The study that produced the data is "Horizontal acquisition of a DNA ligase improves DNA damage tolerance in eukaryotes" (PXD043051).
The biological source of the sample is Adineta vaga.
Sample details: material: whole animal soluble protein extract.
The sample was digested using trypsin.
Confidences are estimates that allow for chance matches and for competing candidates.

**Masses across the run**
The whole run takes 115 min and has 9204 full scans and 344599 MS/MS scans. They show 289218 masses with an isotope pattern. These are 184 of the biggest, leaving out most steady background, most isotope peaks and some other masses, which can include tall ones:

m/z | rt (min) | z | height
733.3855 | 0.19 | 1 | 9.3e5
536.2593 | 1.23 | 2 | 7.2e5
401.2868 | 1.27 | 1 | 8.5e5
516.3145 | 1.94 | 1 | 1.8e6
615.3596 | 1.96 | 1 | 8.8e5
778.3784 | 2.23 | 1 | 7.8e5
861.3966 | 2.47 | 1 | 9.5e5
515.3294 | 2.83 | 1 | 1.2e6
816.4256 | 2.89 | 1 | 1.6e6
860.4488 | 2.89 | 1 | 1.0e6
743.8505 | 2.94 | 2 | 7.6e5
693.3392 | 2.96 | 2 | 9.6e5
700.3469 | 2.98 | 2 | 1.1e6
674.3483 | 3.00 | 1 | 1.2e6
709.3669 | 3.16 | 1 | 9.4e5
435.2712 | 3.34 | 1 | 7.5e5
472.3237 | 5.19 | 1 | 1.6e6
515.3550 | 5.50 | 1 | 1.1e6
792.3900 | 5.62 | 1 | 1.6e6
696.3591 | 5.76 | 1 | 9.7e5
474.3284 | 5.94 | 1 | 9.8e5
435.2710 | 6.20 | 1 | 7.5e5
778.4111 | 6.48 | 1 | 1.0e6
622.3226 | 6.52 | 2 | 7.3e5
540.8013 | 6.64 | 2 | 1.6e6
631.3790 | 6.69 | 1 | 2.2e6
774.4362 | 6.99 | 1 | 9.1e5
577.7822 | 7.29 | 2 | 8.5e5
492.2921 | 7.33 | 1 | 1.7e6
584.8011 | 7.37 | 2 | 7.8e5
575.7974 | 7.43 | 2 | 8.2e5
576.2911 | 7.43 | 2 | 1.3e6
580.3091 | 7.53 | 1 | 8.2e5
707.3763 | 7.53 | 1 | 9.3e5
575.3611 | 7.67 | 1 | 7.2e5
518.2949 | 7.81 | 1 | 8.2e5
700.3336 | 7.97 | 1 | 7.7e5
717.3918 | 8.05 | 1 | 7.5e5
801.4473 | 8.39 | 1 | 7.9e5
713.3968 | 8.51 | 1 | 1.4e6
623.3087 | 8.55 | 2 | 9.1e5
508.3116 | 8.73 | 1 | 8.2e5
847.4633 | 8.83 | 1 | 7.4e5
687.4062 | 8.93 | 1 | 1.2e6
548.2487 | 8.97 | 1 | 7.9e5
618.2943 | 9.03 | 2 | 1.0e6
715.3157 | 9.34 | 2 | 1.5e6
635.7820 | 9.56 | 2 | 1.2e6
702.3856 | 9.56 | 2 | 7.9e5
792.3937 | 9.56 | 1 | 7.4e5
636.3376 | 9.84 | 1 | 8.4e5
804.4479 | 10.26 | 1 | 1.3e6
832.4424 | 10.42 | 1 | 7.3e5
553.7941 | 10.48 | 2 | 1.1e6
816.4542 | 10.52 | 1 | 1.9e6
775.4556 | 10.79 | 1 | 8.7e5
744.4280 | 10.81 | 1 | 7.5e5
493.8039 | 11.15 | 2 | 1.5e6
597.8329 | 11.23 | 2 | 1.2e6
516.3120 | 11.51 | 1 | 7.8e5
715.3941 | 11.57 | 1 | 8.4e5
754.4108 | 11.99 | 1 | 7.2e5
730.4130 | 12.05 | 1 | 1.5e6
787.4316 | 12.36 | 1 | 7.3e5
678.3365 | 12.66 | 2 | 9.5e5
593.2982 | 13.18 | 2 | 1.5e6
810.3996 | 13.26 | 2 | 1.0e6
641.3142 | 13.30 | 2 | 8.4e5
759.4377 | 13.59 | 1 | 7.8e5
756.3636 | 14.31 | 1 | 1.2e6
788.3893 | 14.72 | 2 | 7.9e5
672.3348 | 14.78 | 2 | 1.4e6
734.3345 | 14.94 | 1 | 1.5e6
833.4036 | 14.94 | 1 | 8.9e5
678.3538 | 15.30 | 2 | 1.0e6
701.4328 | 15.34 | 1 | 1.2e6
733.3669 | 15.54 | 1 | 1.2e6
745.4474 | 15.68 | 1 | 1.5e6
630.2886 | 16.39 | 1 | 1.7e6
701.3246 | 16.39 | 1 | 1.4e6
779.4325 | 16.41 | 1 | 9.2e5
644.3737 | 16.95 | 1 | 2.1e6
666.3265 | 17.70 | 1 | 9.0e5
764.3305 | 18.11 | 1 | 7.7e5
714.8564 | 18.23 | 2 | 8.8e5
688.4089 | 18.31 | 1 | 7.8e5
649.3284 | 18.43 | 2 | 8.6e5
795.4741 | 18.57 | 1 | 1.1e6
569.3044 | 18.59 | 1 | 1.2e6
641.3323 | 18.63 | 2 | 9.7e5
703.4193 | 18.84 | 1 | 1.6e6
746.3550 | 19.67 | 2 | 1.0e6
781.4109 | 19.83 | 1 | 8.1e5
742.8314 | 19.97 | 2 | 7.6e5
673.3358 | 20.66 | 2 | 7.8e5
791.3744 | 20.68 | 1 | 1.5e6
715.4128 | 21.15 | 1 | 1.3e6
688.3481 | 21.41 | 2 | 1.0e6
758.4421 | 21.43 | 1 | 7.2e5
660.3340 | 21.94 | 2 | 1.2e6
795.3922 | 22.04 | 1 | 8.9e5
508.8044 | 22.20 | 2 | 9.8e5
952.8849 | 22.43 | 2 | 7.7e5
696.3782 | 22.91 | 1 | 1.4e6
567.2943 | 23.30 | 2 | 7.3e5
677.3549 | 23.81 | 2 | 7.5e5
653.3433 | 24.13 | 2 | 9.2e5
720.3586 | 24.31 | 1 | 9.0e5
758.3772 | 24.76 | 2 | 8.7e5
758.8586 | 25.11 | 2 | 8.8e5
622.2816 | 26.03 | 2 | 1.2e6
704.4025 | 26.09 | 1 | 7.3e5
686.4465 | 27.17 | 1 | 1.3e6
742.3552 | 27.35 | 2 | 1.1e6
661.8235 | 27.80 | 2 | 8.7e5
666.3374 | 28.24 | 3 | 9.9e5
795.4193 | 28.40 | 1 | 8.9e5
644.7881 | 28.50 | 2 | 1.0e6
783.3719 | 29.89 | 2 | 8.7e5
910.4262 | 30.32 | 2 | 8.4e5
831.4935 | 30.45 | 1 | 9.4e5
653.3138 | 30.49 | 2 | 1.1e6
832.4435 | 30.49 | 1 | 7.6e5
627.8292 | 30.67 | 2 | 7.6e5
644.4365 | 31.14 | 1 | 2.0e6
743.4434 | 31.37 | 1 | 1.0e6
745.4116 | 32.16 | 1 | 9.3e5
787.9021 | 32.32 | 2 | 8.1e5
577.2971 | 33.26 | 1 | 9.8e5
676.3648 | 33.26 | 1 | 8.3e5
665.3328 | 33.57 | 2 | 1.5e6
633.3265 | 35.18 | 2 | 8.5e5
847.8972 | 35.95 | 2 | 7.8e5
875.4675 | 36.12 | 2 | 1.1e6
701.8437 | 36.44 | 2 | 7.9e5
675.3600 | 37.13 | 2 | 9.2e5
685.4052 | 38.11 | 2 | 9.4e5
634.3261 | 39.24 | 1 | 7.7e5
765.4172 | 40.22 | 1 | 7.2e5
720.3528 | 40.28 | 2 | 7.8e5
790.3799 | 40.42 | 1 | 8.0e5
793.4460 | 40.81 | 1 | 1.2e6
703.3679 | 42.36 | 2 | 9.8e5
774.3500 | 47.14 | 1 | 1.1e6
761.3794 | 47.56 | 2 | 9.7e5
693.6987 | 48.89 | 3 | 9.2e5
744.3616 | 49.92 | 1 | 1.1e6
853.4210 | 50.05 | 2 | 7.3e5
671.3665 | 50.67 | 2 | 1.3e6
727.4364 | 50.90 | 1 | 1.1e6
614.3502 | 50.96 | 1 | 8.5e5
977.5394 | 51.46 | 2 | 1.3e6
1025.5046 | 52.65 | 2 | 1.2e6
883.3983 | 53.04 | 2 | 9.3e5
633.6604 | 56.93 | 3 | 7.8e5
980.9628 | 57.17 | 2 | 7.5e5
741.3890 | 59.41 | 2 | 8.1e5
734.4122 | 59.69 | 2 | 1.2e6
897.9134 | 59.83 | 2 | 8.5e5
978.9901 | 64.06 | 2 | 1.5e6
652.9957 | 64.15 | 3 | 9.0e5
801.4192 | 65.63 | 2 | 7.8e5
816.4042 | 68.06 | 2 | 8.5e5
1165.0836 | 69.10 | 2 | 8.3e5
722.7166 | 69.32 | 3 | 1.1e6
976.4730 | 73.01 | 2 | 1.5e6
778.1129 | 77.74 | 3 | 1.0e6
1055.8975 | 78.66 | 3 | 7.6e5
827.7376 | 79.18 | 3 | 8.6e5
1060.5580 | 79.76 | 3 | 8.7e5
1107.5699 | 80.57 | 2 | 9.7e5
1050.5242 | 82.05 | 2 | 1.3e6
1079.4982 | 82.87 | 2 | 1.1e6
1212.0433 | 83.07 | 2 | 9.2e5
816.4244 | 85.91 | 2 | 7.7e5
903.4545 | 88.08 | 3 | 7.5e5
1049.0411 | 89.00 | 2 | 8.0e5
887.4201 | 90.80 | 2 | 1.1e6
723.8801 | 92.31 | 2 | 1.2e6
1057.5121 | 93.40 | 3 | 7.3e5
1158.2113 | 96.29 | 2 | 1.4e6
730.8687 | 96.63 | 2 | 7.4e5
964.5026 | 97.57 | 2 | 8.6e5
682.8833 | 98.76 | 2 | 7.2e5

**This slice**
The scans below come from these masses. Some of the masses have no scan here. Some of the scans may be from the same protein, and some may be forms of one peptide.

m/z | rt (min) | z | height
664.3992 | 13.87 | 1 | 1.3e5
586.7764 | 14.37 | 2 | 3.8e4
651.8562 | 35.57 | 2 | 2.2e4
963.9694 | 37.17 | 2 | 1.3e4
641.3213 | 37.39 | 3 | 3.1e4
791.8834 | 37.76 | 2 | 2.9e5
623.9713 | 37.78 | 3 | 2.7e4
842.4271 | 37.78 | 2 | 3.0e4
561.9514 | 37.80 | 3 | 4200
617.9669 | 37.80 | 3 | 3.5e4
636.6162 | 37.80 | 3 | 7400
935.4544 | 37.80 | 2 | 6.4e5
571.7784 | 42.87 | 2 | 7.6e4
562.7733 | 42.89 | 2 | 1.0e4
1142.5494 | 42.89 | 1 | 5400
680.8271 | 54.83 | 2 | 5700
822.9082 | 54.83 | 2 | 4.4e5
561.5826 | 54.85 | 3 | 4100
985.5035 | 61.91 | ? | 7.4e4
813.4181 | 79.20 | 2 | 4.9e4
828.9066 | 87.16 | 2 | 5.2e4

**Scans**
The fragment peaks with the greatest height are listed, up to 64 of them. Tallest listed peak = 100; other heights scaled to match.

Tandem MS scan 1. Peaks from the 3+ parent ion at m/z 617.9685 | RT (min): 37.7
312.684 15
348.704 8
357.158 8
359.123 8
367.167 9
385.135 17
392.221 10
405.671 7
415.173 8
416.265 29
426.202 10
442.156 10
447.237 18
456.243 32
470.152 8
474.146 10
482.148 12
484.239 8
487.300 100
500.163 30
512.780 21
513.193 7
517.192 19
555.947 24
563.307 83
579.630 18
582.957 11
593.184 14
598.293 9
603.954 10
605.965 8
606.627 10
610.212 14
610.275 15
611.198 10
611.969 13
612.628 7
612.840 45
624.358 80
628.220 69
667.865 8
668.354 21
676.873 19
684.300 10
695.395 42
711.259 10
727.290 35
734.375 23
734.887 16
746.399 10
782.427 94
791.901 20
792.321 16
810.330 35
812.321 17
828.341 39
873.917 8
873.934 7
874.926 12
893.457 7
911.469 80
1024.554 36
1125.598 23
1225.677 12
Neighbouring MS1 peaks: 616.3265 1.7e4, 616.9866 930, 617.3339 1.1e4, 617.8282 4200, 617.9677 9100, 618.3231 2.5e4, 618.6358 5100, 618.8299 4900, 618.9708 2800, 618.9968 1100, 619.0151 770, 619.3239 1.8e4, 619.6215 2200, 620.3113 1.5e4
Fragment annotation:
y5++ 312.68
b4 385.14
y3 416.27
T[Dehydrated]DDQ internal 442.16
y8-H2O++ 447.24
y8++ 456.24
b5-H2O 482.15
y4 487.30
b5 500.16
y9++ 512.78
y15+++ 555.95
y10++ 563.31
b6-H2O 610.21
b6-NH3 611.20
prec-H2O+++ 611.97
y11++ 612.84
y5 624.36
b6 628.22
y12-H2O++ 667.87
y12-NH3++ 668.35
y12++ 676.87
y6 695.40
b7 727.29
y13++ 734.38
y7 782.43
y14++ 791.90
b8-H2O 810.33
b8 828.34
y8-H2O 893.46
y8 911.47
y9 1024.55
y10 1125.60
ID: DAT[Dehydrated]DDQVTIESAHAIQR (confidence 0.55) / D[Dehydrated]ATDDQVTIESAHAIQR (confidence 0.30)
From: Isocitrate dehydrogenase [NADP] (OKA104_LOCUS21795, A0A815IEE1, Adineta steineri)

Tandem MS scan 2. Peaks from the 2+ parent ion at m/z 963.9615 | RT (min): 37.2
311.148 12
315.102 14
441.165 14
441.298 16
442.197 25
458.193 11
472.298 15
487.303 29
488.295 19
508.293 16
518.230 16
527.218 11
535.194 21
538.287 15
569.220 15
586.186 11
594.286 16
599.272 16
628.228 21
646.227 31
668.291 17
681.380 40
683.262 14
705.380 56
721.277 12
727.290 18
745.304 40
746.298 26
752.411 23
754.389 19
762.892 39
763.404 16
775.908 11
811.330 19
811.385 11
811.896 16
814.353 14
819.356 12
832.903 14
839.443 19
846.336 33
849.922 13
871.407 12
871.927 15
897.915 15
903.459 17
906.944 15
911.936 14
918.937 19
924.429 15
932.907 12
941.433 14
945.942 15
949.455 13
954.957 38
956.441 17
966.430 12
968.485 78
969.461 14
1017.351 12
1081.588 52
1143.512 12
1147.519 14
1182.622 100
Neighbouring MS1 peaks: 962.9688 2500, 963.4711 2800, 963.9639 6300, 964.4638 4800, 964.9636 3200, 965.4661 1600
Fragment annotation:
y4 487.30
b6-H2O 628.23
b6 646.23
y5 681.38
y12++ 705.38
b7-H2O 727.29
b7 745.30
y6 752.41
y13-NH3++ 754.39
y13++ 762.89
y14-H2O++ 811.39
y14-NH3++ 811.90
y7 839.44
b8 846.34
b9-H2O 941.43
prec-H2O++ 954.96
y8 968.49
y9 1081.59
y10 1182.62
ID: DATDDQVTIESAH[Carbamidomethyl]AIQR (confidence 0.90)
From: Isocitrate dehydrogenase [NADP] (OKA104_LOCUS21795, A0A815IEE1, Adineta steineri)

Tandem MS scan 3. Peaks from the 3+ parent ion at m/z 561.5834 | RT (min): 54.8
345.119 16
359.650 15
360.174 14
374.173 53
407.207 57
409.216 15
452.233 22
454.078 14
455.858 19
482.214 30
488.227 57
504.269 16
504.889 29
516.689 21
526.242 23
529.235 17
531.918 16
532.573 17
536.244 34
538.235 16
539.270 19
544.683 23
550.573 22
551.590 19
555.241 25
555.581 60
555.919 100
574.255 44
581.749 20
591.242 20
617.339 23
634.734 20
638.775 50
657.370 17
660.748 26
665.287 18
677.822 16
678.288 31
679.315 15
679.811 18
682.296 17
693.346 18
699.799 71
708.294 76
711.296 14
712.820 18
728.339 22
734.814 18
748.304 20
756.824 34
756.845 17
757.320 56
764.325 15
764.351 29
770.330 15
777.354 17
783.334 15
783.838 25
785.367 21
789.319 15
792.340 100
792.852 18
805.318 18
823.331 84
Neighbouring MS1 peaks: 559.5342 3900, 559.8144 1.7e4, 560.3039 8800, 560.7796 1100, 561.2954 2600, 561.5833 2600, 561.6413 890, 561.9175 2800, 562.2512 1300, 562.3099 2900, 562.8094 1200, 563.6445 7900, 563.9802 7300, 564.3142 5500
Fragment annotation:
y3 407.21
y4 536.24
prec-H2O+++ 555.58
prec-NH3+++ 555.92
y12++ 699.80
y6 708.29
y13-NH3++ 748.30
y13++ 756.82
y13++ isotope 757.32
y14-H2O++ 783.33
y14-NH3++ 783.84
y14++ 792.34
y7-H2O 805.32
y7 823.33
ID: VANPVVELDGDEMTR with a calcium ion in place of two protons (+37.947 Da) (unlocalised) (confidence 0.90)
From: Isocitrate dehydrogenase [NADP] (OKA104_LOCUS21795, A0A815IEE1, Adineta steineri)

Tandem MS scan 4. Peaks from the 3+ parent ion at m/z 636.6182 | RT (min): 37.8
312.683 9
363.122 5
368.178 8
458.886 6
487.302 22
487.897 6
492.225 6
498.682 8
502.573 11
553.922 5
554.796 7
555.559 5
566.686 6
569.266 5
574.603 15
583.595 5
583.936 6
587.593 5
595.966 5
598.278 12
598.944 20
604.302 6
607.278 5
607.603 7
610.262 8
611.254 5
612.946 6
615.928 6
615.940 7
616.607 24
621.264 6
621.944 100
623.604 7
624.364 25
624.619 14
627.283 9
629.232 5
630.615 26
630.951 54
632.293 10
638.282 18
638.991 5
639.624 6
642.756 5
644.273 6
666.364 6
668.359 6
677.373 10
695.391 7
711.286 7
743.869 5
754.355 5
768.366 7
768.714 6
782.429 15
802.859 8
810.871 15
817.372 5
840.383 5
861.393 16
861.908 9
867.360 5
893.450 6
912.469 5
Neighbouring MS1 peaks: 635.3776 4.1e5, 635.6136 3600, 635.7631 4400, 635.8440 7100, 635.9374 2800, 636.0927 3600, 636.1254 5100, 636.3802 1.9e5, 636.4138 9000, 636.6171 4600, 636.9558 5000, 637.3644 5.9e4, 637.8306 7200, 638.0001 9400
Fragment annotation:
y5++ 312.68
y4 487.30
y10-NH3++ 554.80
y15+++ 574.60
y16+++ 598.28
y5 624.36
prec-H2O+++ 630.62
prec-NH3+++ 630.95
y12-NH3++ 668.36
y6 695.39
b13++ 711.29
y7 782.43
y14++ 810.87
y15++ 861.39
b16++ 867.36
y8-H2O 893.45
ID: DATDDQVTIESAHAIQR with a calcium ion in place of two protons (+37.947 Da); the site is not settled (confidence 0.40)
From: Isocitrate dehydrogenase [NADP] (OKA104_LOCUS21795, A0A815IEE1, Adineta steineri), if the peptide is right

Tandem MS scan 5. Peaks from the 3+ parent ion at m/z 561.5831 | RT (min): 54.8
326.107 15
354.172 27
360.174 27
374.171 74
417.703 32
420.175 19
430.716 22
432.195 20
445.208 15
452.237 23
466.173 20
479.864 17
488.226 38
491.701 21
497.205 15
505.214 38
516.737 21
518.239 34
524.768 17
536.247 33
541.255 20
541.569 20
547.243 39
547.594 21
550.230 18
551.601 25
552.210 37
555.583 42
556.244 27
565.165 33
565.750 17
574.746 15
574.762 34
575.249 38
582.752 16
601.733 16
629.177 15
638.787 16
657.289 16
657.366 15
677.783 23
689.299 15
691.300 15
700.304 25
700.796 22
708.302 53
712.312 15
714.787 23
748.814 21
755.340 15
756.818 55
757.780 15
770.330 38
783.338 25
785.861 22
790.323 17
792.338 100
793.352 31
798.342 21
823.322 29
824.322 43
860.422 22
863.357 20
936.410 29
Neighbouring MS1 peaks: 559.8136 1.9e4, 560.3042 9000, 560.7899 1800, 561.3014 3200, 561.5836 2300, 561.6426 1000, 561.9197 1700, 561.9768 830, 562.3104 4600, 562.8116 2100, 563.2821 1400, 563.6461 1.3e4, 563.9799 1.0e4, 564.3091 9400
Same precursor as scan 3 and at about the same time. Recurring here: that scan's y4, y6, y7, y13++ and y14++.
Fragment annotation:
y4-H2O 518.24
y4 536.25
y9++ 552.21
prec-H2O+++ 555.58
y10++ 601.73
PVVE[Cation:Ca]LD internal 691.30
y6 708.30
y13++ 756.82
y14-H2O++ 783.34
y14++ 792.34
y7 823.32
b8 860.42
y8 936.41
ID: VANPVVELDGDEMTR with a calcium ion in place of two protons (+37.947 Da) (unlocalised) (confidence 0.90)
From: Isocitrate dehydrogenase [NADP] (OKA104_LOCUS21795, A0A815IEE1, Adineta steineri)

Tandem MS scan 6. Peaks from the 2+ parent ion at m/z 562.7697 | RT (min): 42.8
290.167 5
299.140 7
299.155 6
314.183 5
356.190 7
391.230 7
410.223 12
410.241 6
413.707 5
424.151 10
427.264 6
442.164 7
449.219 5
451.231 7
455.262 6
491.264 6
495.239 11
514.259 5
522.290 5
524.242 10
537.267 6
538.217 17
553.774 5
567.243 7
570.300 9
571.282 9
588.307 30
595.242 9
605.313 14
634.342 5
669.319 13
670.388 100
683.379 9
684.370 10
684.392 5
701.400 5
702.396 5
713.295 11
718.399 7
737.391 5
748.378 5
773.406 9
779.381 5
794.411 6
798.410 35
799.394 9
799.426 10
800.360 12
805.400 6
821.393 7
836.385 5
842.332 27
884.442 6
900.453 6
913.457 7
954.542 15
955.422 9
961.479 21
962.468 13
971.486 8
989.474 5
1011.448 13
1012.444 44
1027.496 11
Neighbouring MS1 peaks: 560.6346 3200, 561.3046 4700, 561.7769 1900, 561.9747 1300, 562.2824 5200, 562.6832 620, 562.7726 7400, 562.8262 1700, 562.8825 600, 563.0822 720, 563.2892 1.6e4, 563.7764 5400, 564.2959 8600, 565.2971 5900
Fragment annotation:
a2 299.14
b3 424.15
y4-NH3 514.26
prec-H2O++ 553.77
y5-H2O 570.30
y5-NH3 571.28
y5 588.31
y6-H2O 683.38
y6-NH3 684.37
y6 701.40
y7 798.41
b7 836.39
y8 961.48
ID: YYD[Dehydrated]LGLENR (confidence 0.85)
From: Isocitrate dehydrogenase [NADP] (OKA104_LOCUS21795, A0A815IEE1, Adineta steineri)

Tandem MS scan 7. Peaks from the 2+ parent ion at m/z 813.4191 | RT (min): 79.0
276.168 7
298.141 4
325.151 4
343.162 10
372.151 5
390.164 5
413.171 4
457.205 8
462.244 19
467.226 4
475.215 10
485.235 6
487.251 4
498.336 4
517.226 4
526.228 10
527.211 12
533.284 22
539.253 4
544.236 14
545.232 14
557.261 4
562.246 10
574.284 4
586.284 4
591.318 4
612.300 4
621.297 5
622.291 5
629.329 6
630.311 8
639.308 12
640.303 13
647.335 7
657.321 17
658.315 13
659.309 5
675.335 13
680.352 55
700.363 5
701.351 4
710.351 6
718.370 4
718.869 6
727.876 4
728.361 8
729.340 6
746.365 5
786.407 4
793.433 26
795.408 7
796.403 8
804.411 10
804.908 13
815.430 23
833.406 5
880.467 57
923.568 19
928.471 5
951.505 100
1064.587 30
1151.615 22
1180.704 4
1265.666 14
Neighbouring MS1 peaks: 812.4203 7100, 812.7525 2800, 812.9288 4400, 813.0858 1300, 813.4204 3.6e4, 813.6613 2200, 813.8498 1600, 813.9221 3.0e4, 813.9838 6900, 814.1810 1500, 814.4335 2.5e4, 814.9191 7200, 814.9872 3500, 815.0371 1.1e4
Fragment annotation:
y2 276.17
b4-H2O 343.16
STNS internal 390.16
b5-H2O 457.21
y3 462.24
b5 475.22
y4 533.28
b6-H2O 544.24
b6 562.25
a7 647.34
b7-H2O 657.32
b7 675.34
y5 680.35
y13-H2O++ 718.37
y13-NH3++ 718.87
b8-H2O 728.36
b8-NH3 729.34
b8 746.37
y6 793.43
prec-H2O++ 804.41
prec-NH3++ 804.91
b9 833.41
y7 880.47
b10-H2O 928.47
y8 951.51
y9 1064.59
y10 1151.62
y11 1265.67
ID: ATSTNSIASIFAWTR (confidence 0.99)
From: a variant or close relative of Isocitrate dehydrogenase [NADP] (OKA104_LOCUS21795, A0A815IEE1, Adineta steineri)
Likely interfering peptide: VAYISGLPNTIPIIR/2 at m/z 813.98, with y4 498.34, b6 591.32, y8 923.57, y11 1180.70

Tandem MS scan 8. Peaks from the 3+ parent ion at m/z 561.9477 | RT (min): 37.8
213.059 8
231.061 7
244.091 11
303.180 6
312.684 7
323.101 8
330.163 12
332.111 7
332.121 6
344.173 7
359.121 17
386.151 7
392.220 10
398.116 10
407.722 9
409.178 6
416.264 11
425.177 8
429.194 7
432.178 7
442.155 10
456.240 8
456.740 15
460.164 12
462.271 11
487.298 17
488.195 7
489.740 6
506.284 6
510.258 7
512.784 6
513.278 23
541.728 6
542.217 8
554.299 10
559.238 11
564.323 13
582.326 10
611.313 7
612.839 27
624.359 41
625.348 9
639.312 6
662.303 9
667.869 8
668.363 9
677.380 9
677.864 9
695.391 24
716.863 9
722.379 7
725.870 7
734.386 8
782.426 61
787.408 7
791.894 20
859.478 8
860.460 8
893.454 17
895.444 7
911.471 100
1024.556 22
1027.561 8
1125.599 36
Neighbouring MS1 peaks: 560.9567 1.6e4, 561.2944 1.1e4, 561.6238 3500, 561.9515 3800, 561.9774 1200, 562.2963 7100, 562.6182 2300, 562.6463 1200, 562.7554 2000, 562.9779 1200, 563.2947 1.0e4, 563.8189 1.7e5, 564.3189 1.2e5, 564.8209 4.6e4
Fragment annotation:
DD internal 231.06
DQ internal 244.09
y2 303.18
y5++ 312.68
b3 332.11
DDQ internal 359.12
y3 416.26
ESAH internal 425.18
b4-H2O 442.16
y8++ 456.24
b4 460.16
y4 487.30
y9++ 512.78
b5-NH3 542.22
y10-H2O++ 554.30
b5 559.24
y11++ 612.84
y5 624.36
y12-H2O++ 667.87
y12-NH3++ 668.36
y6 695.39
y13-NH3++ 725.87
y13++ 734.39
y7 782.43
y14++ 791.89
y8-H2O 893.45
y8 911.47
y9 1024.56
y10 1125.60
ID: TDDQVTIESAHAIQR (confidence 0.99)
From: Isocitrate dehydrogenase [NADP] (OKA104_LOCUS21795, A0A815IEE1, Adineta steineri)

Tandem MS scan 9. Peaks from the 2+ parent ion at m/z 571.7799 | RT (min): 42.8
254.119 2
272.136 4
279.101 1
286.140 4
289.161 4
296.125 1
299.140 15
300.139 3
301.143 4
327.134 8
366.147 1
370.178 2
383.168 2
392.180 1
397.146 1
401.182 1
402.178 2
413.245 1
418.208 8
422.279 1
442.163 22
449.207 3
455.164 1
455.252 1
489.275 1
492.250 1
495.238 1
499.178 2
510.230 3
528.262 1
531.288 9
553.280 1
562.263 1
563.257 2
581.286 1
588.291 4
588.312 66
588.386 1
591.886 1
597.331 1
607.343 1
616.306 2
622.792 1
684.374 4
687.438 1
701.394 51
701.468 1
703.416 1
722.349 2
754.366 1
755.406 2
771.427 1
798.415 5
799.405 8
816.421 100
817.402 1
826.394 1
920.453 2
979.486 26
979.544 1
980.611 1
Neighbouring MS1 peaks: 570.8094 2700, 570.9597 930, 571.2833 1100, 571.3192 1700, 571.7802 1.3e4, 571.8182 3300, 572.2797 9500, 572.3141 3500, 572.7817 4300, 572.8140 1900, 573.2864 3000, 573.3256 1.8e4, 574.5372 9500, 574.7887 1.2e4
Relative to scan 6, the neutral mass is about 18.02 Da heavier. The peaks in common include scan 6's y5 and y6. Shifted by that mass: that scan's b3 to 442.16, y7 to 816.42, y8 to 979.49.
Fragment annotation:
y2-NH3 272.14
DLG internal 286.14
y2 289.16
a2 299.14
b2 327.13
YDL internal 392.18
y3-NH3 401.18
y3 418.21
b3 442.16
y4 531.29
y5 588.31
y6-NH3 684.37
y6 701.39
y7-H2O 798.42
y7 816.42
y8 979.49
ID: YYDLGLENR (confidence 0.99)
From: Isocitrate dehydrogenase [NADP] (OKA104_LOCUS21795, A0A815IEE1, Adineta steineri)

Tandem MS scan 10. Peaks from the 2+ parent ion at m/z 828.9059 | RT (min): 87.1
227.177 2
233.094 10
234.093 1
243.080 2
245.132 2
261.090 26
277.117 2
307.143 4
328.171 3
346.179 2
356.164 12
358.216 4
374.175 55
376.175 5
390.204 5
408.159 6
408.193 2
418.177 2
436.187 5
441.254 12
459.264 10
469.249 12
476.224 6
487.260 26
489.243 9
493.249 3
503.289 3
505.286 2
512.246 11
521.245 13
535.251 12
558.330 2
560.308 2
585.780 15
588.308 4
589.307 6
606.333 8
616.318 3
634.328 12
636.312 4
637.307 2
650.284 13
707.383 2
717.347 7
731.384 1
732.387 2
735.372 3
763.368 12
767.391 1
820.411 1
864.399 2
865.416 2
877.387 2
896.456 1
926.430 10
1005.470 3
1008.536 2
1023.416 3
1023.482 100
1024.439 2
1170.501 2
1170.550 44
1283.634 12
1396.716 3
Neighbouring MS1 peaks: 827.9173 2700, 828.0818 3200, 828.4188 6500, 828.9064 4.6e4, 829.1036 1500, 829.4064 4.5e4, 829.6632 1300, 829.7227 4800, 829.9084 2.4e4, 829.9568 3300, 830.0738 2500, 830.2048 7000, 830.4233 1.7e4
Fragment annotation: no ion series assigned
ID: unassigned

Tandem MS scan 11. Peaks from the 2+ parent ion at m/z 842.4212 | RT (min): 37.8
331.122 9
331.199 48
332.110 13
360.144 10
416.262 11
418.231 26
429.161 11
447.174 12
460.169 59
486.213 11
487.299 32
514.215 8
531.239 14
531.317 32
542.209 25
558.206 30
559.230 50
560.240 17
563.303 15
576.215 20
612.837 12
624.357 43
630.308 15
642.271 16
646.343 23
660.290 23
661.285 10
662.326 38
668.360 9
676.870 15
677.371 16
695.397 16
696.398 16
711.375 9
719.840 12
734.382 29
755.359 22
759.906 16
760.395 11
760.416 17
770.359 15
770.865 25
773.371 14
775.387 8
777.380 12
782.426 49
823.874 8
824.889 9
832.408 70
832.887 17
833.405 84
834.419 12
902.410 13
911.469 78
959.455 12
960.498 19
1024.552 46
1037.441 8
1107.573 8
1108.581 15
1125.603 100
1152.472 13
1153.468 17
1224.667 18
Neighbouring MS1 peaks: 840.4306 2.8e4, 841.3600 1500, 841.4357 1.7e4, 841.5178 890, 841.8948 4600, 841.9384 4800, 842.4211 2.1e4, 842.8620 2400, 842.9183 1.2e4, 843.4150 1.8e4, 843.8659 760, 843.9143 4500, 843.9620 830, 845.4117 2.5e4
The same neutral mass as scan 8, in a different charge state and at about the same time. The peaks in common include scan 8's y5, y6, y7, y8, y9, y10, y11++ and y13++.
Fragment annotation:
b3 332.11
y3 416.26
b4 460.17
y4 487.30
a5 531.24
b5-NH3 542.21
b5 559.23
y10++ 563.30
y11++ 612.84
y5 624.36
b6-H2O 642.27
b6 660.29
y12-NH3++ 668.36
y12++ 676.87
y12++ isotope 677.37
y6 695.40
y13++ 734.38
b14++ 755.36
b7 773.37
y7 782.43
prec-H2O++ 833.41
b8 902.41
y8 911.47
y9 1024.55
y10-NH3 1108.58
y10 1125.60
y11 1224.67
ID: TDDQVTIESAHAIQR (confidence 0.99)
From: Isocitrate dehydrogenase [NADP] (OKA104_LOCUS21795, A0A815IEE1, Adineta steineri)

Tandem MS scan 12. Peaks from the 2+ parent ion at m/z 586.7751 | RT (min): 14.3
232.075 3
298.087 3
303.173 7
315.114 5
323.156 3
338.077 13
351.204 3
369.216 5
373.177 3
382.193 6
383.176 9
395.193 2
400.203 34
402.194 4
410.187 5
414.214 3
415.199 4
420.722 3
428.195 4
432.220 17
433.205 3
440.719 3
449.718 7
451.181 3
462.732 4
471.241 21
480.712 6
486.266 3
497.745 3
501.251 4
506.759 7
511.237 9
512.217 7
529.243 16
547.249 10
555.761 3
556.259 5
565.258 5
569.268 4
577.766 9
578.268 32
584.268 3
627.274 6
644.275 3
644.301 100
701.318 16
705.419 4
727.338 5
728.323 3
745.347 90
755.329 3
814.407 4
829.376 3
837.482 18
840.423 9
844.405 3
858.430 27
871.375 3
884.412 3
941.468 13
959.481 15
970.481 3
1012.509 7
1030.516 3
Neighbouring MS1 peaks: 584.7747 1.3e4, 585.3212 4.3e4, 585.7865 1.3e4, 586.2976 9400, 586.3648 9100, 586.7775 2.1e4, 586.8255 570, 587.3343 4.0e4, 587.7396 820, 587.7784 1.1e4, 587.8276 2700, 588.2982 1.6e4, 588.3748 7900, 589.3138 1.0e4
Fragment annotation:
b2 232.08
b3 315.11
AT[Dehydrated]IT internal 369.22
y6++ 373.18
a4 400.20
b4-H2O 410.19
y3-H2O 414.21
b4 428.20
y3 432.22
y8++ 471.24
a5 501.25
y9++ 506.76
b5-H2O 511.24
b5 529.24
y4 547.25
prec-H2O++ 577.77
y5-NH3 627.27
y5 644.30
y6-H2O 727.34
y6-NH3 728.32
y6 745.35
y7-H2O 840.42
y7 858.43
y8 941.47
y9 1012.51
ID: C[Carbamidomethyl]AT[Dehydrated]ITPDEQR (confidence 0.90)
From: Isocitrate dehydrogenase [NADP] (OKA104_LOCUS21795, A0A815IEE1, Adineta steineri)

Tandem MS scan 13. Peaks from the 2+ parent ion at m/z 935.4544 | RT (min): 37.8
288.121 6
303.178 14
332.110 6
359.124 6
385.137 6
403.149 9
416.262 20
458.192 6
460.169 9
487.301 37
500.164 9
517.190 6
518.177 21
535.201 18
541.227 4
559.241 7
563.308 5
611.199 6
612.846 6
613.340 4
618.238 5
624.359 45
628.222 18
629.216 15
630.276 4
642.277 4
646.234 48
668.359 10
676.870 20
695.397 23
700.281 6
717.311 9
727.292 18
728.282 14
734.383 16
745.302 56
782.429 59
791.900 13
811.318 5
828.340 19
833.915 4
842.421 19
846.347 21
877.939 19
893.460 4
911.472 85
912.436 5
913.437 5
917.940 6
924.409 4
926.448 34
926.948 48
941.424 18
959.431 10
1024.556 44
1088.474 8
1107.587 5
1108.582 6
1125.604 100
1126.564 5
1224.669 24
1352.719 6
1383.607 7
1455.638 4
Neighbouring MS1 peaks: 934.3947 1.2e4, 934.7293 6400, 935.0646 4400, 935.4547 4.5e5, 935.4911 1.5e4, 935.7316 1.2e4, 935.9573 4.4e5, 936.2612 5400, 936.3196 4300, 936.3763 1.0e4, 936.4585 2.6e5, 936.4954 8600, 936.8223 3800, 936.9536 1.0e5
Against scan 2, the neutral mass is about 57.01 Da lighter. The peaks in common include that scan's b6, b7, b8 and y4. Moved by the same mass: scan 2's y5 to 624.36, y6 to 695.40, y7 to 782.43, y8 to 911.47, y9 to 1024.56.
Fragment annotation:
b3 288.12
y2 303.18
TDD internal 332.11
b4-H2O 385.14
b4 403.15
y3 416.26
DDQV internal 458.19
TDDQ internal 460.17
y4 487.30
b5-H2O 500.16
b5 518.18
y10++ 563.31
y11++ 612.85
a6 618.24
y5 624.36
b6-H2O 628.22
b6 646.23
y12-NH3++ 668.36
y12++ 676.87
y6 695.40
a7 717.31
b7-H2O 727.29
b7-NH3 728.28
y13++ 734.38
b7 745.30
y7 782.43
y14++ 791.90
b8-H2O 828.34
y15-NH3++ 833.92
y15++ 842.42
b8 846.35
y16++ 877.94
y8-H2O 893.46
y8 911.47
prec-H2O++ 926.45
prec-NH3++ 926.95
b9-H2O 941.42
b9 959.43
y9 1024.56
b10 1088.47
y10-H2O 1107.59
y10-NH3 1108.58
y10 1125.60
y11 1224.67
y12 1352.72
b13 1383.61
ID: DATDDQVTIESAHAIQR (confidence 0.99)
From: Isocitrate dehydrogenase [NADP] (OKA104_LOCUS21795, A0A815IEE1, Adineta steineri)

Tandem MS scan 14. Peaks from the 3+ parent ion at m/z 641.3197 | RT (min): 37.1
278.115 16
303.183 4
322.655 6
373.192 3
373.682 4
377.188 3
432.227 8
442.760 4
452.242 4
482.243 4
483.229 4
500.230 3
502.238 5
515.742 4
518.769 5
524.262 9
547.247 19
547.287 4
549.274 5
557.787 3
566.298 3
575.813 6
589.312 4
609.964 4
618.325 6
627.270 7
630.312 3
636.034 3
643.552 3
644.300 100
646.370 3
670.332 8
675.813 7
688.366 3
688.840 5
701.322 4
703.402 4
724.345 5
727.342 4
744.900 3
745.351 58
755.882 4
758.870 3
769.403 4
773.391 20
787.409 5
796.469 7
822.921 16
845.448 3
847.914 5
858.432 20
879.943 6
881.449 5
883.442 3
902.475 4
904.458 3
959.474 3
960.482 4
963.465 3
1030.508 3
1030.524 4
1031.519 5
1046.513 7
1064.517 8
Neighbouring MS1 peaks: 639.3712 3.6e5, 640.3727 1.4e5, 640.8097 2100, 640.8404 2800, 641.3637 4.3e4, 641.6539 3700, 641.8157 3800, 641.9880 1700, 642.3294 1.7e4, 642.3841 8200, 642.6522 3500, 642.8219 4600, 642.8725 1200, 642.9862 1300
Against scan 12, the neutral mass is about 749.40 Da heavier. Shared peaks include scan 12's y3, y4, y5, y6 and y7. Moved by the same mass: that scan's b3 to 1064.52 (b9 here).
Fragment annotation:
b2 278.12
y2 303.18
y5++ 322.66
b3 377.19
y3 432.23
b8++ 482.24
y4 547.25
b5 547.29
b10++ 589.31
y5-NH3 627.27
y5 644.30
b12++ 688.37
y6-H2O 727.34
y6 745.35
y13++ 773.39
y14++ 822.92
y7 858.43
y15++ 879.94
y8 959.47
y8 isotope 960.48
b8 963.47
y9 1030.52
b9-H2O 1046.51
b9 1064.52
ID: YNVGIK[Carbamidomethyl]C[Carbamidomethyl]ATITPDEQR (confidence 0.90)
From: Isocitrate dehydrogenase [NADP] (OKA104_LOCUS21795, A0A815IEE1, Adineta steineri)

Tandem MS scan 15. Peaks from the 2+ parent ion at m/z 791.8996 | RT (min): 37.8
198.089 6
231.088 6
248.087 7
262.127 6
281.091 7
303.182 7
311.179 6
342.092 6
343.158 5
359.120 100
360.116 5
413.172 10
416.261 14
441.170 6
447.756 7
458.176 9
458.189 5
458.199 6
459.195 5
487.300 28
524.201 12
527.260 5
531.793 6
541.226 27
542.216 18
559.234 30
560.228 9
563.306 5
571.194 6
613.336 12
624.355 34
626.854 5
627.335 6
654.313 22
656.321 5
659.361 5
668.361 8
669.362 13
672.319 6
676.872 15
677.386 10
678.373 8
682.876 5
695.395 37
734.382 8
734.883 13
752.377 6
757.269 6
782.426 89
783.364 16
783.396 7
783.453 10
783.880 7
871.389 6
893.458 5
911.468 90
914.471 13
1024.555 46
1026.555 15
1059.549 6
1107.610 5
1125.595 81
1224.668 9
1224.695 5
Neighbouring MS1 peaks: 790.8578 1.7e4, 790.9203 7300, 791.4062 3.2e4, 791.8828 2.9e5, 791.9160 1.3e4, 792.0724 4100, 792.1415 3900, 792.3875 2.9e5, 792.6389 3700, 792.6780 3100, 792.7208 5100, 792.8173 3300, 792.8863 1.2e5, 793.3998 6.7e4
Relative to scan 8, the neutral mass is about 101.04 Da lighter. The peaks in common include that scan's y4, y5, y6, y7, y8, y9, y10 and y13++. Moved by the same mass: scan 8's b4 to 359.12 (b3 here).
Fragment annotation:
y2 303.18
b3-NH3 342.09
b3 359.12
y3 416.26
b4 458.19
y4 487.30
b5-H2O 541.23
b5-NH3 542.22
b5 559.23
y10++ 563.31
y5 624.36
b6-H2O 654.31
y12-NH3++ 668.36
b6 672.32
y12++ 676.87
y6-NH3 678.37
y6 695.40
y13++ 734.38
y13++ isotope 734.88
y7 782.43
y8-H2O 893.46
y8 911.47
y9 1024.56
y10 1125.60
y11 1224.67
ID: DDQVTIESAHAIQR (confidence 0.99)
From: Isocitrate dehydrogenase [NADP] (OKA104_LOCUS21795, A0A815IEE1, Adineta steineri)

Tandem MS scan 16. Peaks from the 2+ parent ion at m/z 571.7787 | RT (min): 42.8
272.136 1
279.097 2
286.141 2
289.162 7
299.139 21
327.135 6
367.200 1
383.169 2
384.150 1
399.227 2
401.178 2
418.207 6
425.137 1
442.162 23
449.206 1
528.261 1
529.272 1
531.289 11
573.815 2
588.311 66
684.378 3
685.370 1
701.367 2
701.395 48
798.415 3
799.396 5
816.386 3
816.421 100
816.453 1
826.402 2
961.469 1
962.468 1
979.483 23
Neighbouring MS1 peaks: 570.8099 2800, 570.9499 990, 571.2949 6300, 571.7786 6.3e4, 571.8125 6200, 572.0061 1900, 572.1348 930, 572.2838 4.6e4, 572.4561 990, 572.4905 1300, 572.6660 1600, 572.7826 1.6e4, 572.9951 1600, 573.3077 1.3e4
The same precursor as scan 9 and at about the same time. Recurring here: scan 9's b3, y2, y3, y4, y5, y6, y7 and y8.
Fragment annotation:
y2-NH3 272.14
YD internal 279.10
DLG internal 286.14
y2 289.16
a2 299.14
b2 327.14
DLGL internal 399.23
y3-NH3 401.18
y3 418.21
b3 442.16
YDLG internal 449.21
y4 531.29
y5 588.31
y6 701.40
y7-H2O 798.42
y7-NH3 799.40
y7 816.42
y8-H2O 961.47
y8-NH3 962.47
y8 979.48
ID: YYDLGLENR (confidence 0.99)
From: Isocitrate dehydrogenase [NADP] (OKA104_LOCUS21795, A0A815IEE1, Adineta steineri)

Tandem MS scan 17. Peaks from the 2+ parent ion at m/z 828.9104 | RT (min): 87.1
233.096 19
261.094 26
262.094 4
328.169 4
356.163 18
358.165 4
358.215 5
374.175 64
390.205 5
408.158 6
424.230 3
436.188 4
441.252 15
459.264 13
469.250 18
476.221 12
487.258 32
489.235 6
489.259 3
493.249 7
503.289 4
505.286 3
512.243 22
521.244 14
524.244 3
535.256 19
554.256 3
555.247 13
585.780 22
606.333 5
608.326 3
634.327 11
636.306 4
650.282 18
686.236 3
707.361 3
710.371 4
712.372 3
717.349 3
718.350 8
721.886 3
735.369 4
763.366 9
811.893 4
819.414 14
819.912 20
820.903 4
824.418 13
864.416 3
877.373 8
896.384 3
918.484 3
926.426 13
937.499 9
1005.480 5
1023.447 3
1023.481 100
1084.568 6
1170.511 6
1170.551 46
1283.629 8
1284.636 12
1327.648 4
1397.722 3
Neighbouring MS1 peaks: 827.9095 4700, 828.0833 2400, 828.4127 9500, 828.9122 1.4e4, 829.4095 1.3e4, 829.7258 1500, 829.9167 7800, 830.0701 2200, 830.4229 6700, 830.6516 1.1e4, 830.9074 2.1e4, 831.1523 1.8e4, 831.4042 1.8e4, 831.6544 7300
Fragment annotation: no ion series assigned
ID: no peptide assigned

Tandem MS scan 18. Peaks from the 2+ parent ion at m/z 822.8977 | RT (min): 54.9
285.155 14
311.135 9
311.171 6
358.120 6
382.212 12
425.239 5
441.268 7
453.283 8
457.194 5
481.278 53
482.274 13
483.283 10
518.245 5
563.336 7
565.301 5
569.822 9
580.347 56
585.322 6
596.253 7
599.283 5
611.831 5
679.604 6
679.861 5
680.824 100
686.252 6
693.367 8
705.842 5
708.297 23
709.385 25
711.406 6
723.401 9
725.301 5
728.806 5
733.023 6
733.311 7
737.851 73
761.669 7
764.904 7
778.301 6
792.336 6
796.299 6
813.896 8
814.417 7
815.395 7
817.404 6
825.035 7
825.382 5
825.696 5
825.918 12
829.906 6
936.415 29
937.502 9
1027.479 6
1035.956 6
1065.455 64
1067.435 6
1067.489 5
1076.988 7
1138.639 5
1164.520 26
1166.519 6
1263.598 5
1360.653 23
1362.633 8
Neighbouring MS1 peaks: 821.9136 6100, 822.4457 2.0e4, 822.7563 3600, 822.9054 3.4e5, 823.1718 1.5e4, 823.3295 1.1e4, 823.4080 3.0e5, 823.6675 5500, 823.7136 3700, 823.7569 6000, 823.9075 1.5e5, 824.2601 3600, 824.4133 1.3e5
Compared with scan 5, this peptide measures about 37.95 Da lighter. Recurring here: scan 5's y6 and y8. Shifted by that mass, divided by the ion's charge: that scan's y13++ to 737.85.
Fragment annotation:
b3 285.16
NPV internal 311.17
b4 382.21
PVVE internal 425.24
VVEL internal 441.27
a5 453.28
b5 481.28
y4-H2O 518.25
b6 580.35
y12++ 680.82
y6 708.30
b7 709.39
y13++ 737.85
prec-H2O++ 813.90
y8 936.42
b9 937.50
y9 1065.46
y10 1164.52
y11 1263.60
y12 1360.65
ID: VANPVVELDGDEMTR (confidence 0.99)
From: Isocitrate dehydrogenase [NADP] (OKA104_LOCUS21795, A0A815IEE1, Adineta steineri)

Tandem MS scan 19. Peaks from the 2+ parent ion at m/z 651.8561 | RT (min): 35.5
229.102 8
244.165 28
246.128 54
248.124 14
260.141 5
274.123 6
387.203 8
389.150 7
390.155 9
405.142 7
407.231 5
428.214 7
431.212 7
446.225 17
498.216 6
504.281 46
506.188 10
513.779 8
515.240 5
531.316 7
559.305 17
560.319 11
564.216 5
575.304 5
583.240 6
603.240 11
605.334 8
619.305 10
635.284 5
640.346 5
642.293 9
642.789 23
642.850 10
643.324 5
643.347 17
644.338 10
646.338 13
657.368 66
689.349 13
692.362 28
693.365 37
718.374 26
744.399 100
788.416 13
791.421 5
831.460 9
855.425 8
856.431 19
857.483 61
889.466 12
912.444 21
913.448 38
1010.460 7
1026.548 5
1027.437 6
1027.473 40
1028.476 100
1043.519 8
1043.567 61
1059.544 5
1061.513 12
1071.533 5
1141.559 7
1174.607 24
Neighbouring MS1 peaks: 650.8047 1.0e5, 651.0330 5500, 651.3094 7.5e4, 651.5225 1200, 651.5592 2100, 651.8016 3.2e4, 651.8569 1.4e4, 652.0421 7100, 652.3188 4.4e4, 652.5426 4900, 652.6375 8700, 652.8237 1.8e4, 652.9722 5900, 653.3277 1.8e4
Fragment annotation:
b2 260.14
WLS internal 387.20
b3-H2O 428.21
MWL internal 431.21
b3 446.23
y9-NH3++ 513.78
b4 559.31
y5 560.32
y6-NH3 640.35
prec-H2O++ 642.85
prec-NH3++ 643.35
b5 646.34
y6 657.37
y7 744.40
y8 857.48
y9-NH3 1026.55
y9 1043.57
y10 1174.61
ID: KMWLSPNGTIR (confidence 0.99)
From: Isocitrate dehydrogenase [NADP] (OKA104_LOCUS21795, A0A815IEE1, Adineta steineri)

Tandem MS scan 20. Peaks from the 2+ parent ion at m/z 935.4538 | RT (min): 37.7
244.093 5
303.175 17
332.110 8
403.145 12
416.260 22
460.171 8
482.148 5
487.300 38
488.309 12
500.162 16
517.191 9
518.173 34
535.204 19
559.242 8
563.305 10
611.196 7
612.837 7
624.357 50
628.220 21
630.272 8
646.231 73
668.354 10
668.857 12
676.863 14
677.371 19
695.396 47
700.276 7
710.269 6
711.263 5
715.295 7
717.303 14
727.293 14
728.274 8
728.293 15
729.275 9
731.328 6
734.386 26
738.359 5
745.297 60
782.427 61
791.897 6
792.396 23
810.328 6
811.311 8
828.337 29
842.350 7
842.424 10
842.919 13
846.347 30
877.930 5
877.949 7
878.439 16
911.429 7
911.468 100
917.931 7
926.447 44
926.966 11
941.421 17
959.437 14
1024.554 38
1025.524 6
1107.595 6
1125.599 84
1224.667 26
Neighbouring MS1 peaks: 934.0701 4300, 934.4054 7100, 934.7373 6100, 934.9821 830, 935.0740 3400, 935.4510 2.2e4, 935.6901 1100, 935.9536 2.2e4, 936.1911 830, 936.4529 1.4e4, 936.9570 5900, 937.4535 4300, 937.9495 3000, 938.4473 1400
Same precursor as scan 13 and at about the same time. Shared peaks include scan 13's y10++, y11, y11++, y12++, y13++, y14++, y15++ and y16++.
Fragment annotation:
DQ internal 244.09
y2 303.18
TDD internal 332.11
b4 403.15
y3 416.26
y4 487.30
b5-H2O 500.16
b5 518.17
y10++ 563.31
y11++ 612.84
y5 624.36
b6-H2O 628.22
b6 646.23
y12-NH3++ 668.35
y12-NH3++ isotope 668.86
y12++ 676.86
y12++ isotope 677.37
y6 695.40
a7 717.30
b7-H2O 727.29
b7-NH3 728.27
y13++ 734.39
b7 745.30
y7 782.43
y14++ 791.90
b8-H2O 828.34
y15++ 842.42
y15++ isotope 842.92
b8 846.35
y16++ 877.93
y8 911.47
prec-H2O++ 926.45
b9-H2O 941.42
b9 959.44
y9 1024.55
y10-H2O 1107.60
y10 1125.60
y11 1224.67
ID: DATDDQVTIESAHAIQR (confidence 0.99)
From: Isocitrate dehydrogenase [NADP] (OKA104_LOCUS21795, A0A815IEE1, Adineta steineri)

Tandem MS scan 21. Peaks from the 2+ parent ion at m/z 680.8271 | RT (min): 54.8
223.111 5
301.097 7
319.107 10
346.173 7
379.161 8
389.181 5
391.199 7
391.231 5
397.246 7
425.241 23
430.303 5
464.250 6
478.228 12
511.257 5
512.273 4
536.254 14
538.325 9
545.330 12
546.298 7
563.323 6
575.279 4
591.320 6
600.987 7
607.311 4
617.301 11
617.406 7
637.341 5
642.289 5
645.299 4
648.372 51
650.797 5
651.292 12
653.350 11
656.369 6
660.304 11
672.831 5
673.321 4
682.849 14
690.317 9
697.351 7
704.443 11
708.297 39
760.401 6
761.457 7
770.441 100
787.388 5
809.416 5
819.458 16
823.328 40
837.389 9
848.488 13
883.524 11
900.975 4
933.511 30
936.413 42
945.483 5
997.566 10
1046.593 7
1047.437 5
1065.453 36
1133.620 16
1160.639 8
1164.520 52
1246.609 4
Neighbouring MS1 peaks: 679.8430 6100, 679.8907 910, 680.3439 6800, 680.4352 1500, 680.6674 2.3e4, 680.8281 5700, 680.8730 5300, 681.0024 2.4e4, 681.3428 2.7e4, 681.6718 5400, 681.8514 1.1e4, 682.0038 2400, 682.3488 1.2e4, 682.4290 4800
Relative to scan 18, this peptide measures about 284.14 Da lighter. The peaks in common include scan 18's y6, y8, y9 and y10. Moved by the same mass: scan 18's b7 to 425.24 (b4 here), b9 to 653.35 (b6 here).
Fragment annotation:
a4 397.25
b4 425.24
y4 536.25
b5 538.33
b6 653.35
y6 708.30
y7 823.33
y8 936.41
y9-H2O 1047.44
y9 1065.45
y10 1164.52
ID: PVVELDGDEMTR (confidence 0.99)
From: Isocitrate dehydrogenase [NADP] (OKA104_LOCUS21795, A0A815IEE1, Adineta steineri)

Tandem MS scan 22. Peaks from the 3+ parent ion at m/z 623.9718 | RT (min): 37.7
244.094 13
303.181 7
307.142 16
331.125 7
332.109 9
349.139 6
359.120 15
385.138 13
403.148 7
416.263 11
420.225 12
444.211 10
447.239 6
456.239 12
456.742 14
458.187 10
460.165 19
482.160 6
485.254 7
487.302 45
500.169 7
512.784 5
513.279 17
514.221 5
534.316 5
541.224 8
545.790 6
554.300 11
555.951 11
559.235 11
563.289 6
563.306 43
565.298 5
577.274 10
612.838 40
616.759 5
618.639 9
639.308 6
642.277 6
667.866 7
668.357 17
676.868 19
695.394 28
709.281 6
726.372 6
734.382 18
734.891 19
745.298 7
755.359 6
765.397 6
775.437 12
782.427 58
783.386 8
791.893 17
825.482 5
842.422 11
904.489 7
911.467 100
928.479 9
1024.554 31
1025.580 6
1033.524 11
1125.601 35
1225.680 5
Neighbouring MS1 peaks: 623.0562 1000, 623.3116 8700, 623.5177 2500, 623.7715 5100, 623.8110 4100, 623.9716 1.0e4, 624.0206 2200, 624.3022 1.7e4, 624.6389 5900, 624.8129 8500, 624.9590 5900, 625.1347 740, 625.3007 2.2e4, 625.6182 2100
The same neutral mass as scan 20, at another charge and at about the same time. The peaks in common include scan 20's y9, y10, y10++, y11++, y12++, y13++, y14++ and y15++.
Fragment annotation:
DQ internal 244.09
y2 303.18
TDD internal 332.11
DDQ internal 359.12
b4-H2O 385.14
b4 403.15
y3 416.26
DQVT internal 444.21
y8-H2O++ 447.24
y8++ 456.24
y8++ isotope 456.74
DDQV internal 458.19
TDDQ internal 460.17
y4 487.30
b5-H2O 500.17
y9++ 512.78
y10-H2O++ 554.30
y10++ 563.31
y11++ 612.84
y12-H2O++ 667.87
y12-NH3++ 668.36
y12++ 676.87
y6 695.39
y13++ 734.38
y13++ isotope 734.89
b7 745.30
y7-NH3 765.40
y7 782.43
y14-NH3++ 783.39
y14++ 791.89
y15++ 842.42
y8 911.47
y9 1024.55
y10 1125.60
ID: DATDDQVTIESAHAIQR (confidence 0.99)
From: Isocitrate dehydrogenase [NADP] (OKA104_LOCUS21795, A0A815IEE1, Adineta steineri)

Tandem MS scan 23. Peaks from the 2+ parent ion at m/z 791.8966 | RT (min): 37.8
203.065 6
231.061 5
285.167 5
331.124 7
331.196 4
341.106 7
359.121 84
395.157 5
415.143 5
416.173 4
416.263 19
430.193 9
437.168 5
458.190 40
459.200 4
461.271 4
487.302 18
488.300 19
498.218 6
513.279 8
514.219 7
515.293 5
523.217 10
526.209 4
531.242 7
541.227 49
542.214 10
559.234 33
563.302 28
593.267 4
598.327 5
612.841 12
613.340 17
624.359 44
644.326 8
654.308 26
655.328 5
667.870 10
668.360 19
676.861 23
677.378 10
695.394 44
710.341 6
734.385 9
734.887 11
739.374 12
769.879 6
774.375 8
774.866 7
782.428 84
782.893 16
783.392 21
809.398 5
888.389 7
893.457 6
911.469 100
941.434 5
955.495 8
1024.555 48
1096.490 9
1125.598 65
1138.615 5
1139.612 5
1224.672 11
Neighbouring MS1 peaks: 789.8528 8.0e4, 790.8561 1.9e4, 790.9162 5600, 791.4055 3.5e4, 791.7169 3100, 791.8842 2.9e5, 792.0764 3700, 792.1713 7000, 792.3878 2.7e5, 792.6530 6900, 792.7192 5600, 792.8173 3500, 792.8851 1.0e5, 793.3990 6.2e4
The same precursor as scan 15 and at about the same time. The peaks in common include scan 15's y7, y8, y9, y10, y10++, y11, y12++ and y13++.
Fragment annotation:
a2 203.07
b2 231.06
y2-H2O 285.17
a3 331.12
b3-H2O 341.11
b3 359.12
y3 416.26
a4 430.19
b4 458.19
y4 487.30
a5 531.24
b5-H2O 541.23
b5-NH3 542.21
b5 559.23
y10++ 563.30
y11++ 612.84
y11++ isotope 613.34
y5 624.36
b6-H2O 654.31
y12-H2O++ 667.87
y12-NH3++ 668.36
y12++ 676.86
y6 695.39
y13++ 734.39
y13++ isotope 734.89
y7 782.43
prec-H2O++ 782.89
prec-NH3++ 783.39
b8 888.39
y8-H2O 893.46
y8 911.47
b9-H2O 941.43
y9 1024.56
b10 1096.49
y10 1125.60
y11 1224.67
ID: DDQVTIESAHAIQR (confidence 0.99)
From: Isocitrate dehydrogenase [NADP] (OKA104_LOCUS21795, A0A815IEE1, Adineta steineri)

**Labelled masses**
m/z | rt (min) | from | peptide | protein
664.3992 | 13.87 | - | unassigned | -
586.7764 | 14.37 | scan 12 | C[Carbamidomethyl]AT[Dehydrated]ITPDEQR | Isocitrate dehydrogenase [NADP] (A0A815IEE1)
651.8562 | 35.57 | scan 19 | KMWLSPNGTIR | Isocitrate dehydrogenase [NADP] (A0A815IEE1)
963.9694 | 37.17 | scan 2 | DATDDQVTIESAH[Carbamidomethyl]AIQR | Isocitrate dehydrogenase [NADP] (A0A815IEE1)
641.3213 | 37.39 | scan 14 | YNVGIK[Carbamidomethyl]C[Carbamidomethyl]ATITPDEQR | Isocitrate dehydrogenase [NADP] (A0A815IEE1)
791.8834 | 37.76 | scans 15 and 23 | DDQVTIESAHAIQR | Isocitrate dehydrogenase [NADP] (A0A815IEE1)
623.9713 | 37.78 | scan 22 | DATDDQVTIESAHAIQR | Isocitrate dehydrogenase [NADP] (A0A815IEE1)
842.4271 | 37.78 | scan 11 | TDDQVTIESAHAIQR | Isocitrate dehydrogenase [NADP] (A0A815IEE1)
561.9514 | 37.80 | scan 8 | TDDQVTIESAHAIQR | Isocitrate dehydrogenase [NADP] (A0A815IEE1)
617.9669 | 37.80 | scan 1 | DAT[Dehydrated]DDQVTIESAHAIQR (site uncertain) | Isocitrate dehydrogenase [NADP] (A0A815IEE1)
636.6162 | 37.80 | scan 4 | DATDDQVTIESAHAIQR + a calcium ion in place of two protons (+37.947 Da) (site open) (only a guess) | Isocitrate dehydrogenase [NADP] (A0A815IEE1), if the peptide is right
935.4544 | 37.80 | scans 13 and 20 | DATDDQVTIESAHAIQR | Isocitrate dehydrogenase [NADP] (A0A815IEE1)
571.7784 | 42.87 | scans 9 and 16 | YYDLGLENR | Isocitrate dehydrogenase [NADP] (A0A815IEE1)
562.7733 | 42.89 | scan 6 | YYD[Dehydrated]LGLENR | Isocitrate dehydrogenase [NADP] (A0A815IEE1)
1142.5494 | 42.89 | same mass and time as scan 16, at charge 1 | YYDLGLENR | Isocitrate dehydrogenase [NADP] (A0A815IEE1)
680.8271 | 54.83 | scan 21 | PVVELDGDEMTR | Isocitrate dehydrogenase [NADP] (A0A815IEE1)
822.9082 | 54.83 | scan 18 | VANPVVELDGDEMTR | Isocitrate dehydrogenase [NADP] (A0A815IEE1)
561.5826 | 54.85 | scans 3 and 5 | VANPVVELDGDEMTR with a calcium ion in place of two protons (+37.947 Da) (unlocalised) | Isocitrate dehydrogenase [NADP] (A0A815IEE1)
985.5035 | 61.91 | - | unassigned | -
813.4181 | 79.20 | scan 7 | ATSTNSIASIFAWTR | a variant or close relative of Isocitrate dehydrogenase [NADP] (A0A815IEE1)
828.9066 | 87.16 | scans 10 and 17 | unassigned | -

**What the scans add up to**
- Scans 1, 2, 3, 5, 6, 7, 8, 9, 11, 12, 13, 14, 15, 16, 18, 19, 20, 21, 22 and 23: 10 peptides of Isocitrate dehydrogenase [NADP] (OKA104_LOCUS21795, A0A815IEE1, Adineta steineri) or of its close relatives. Scan 4 may belong here too.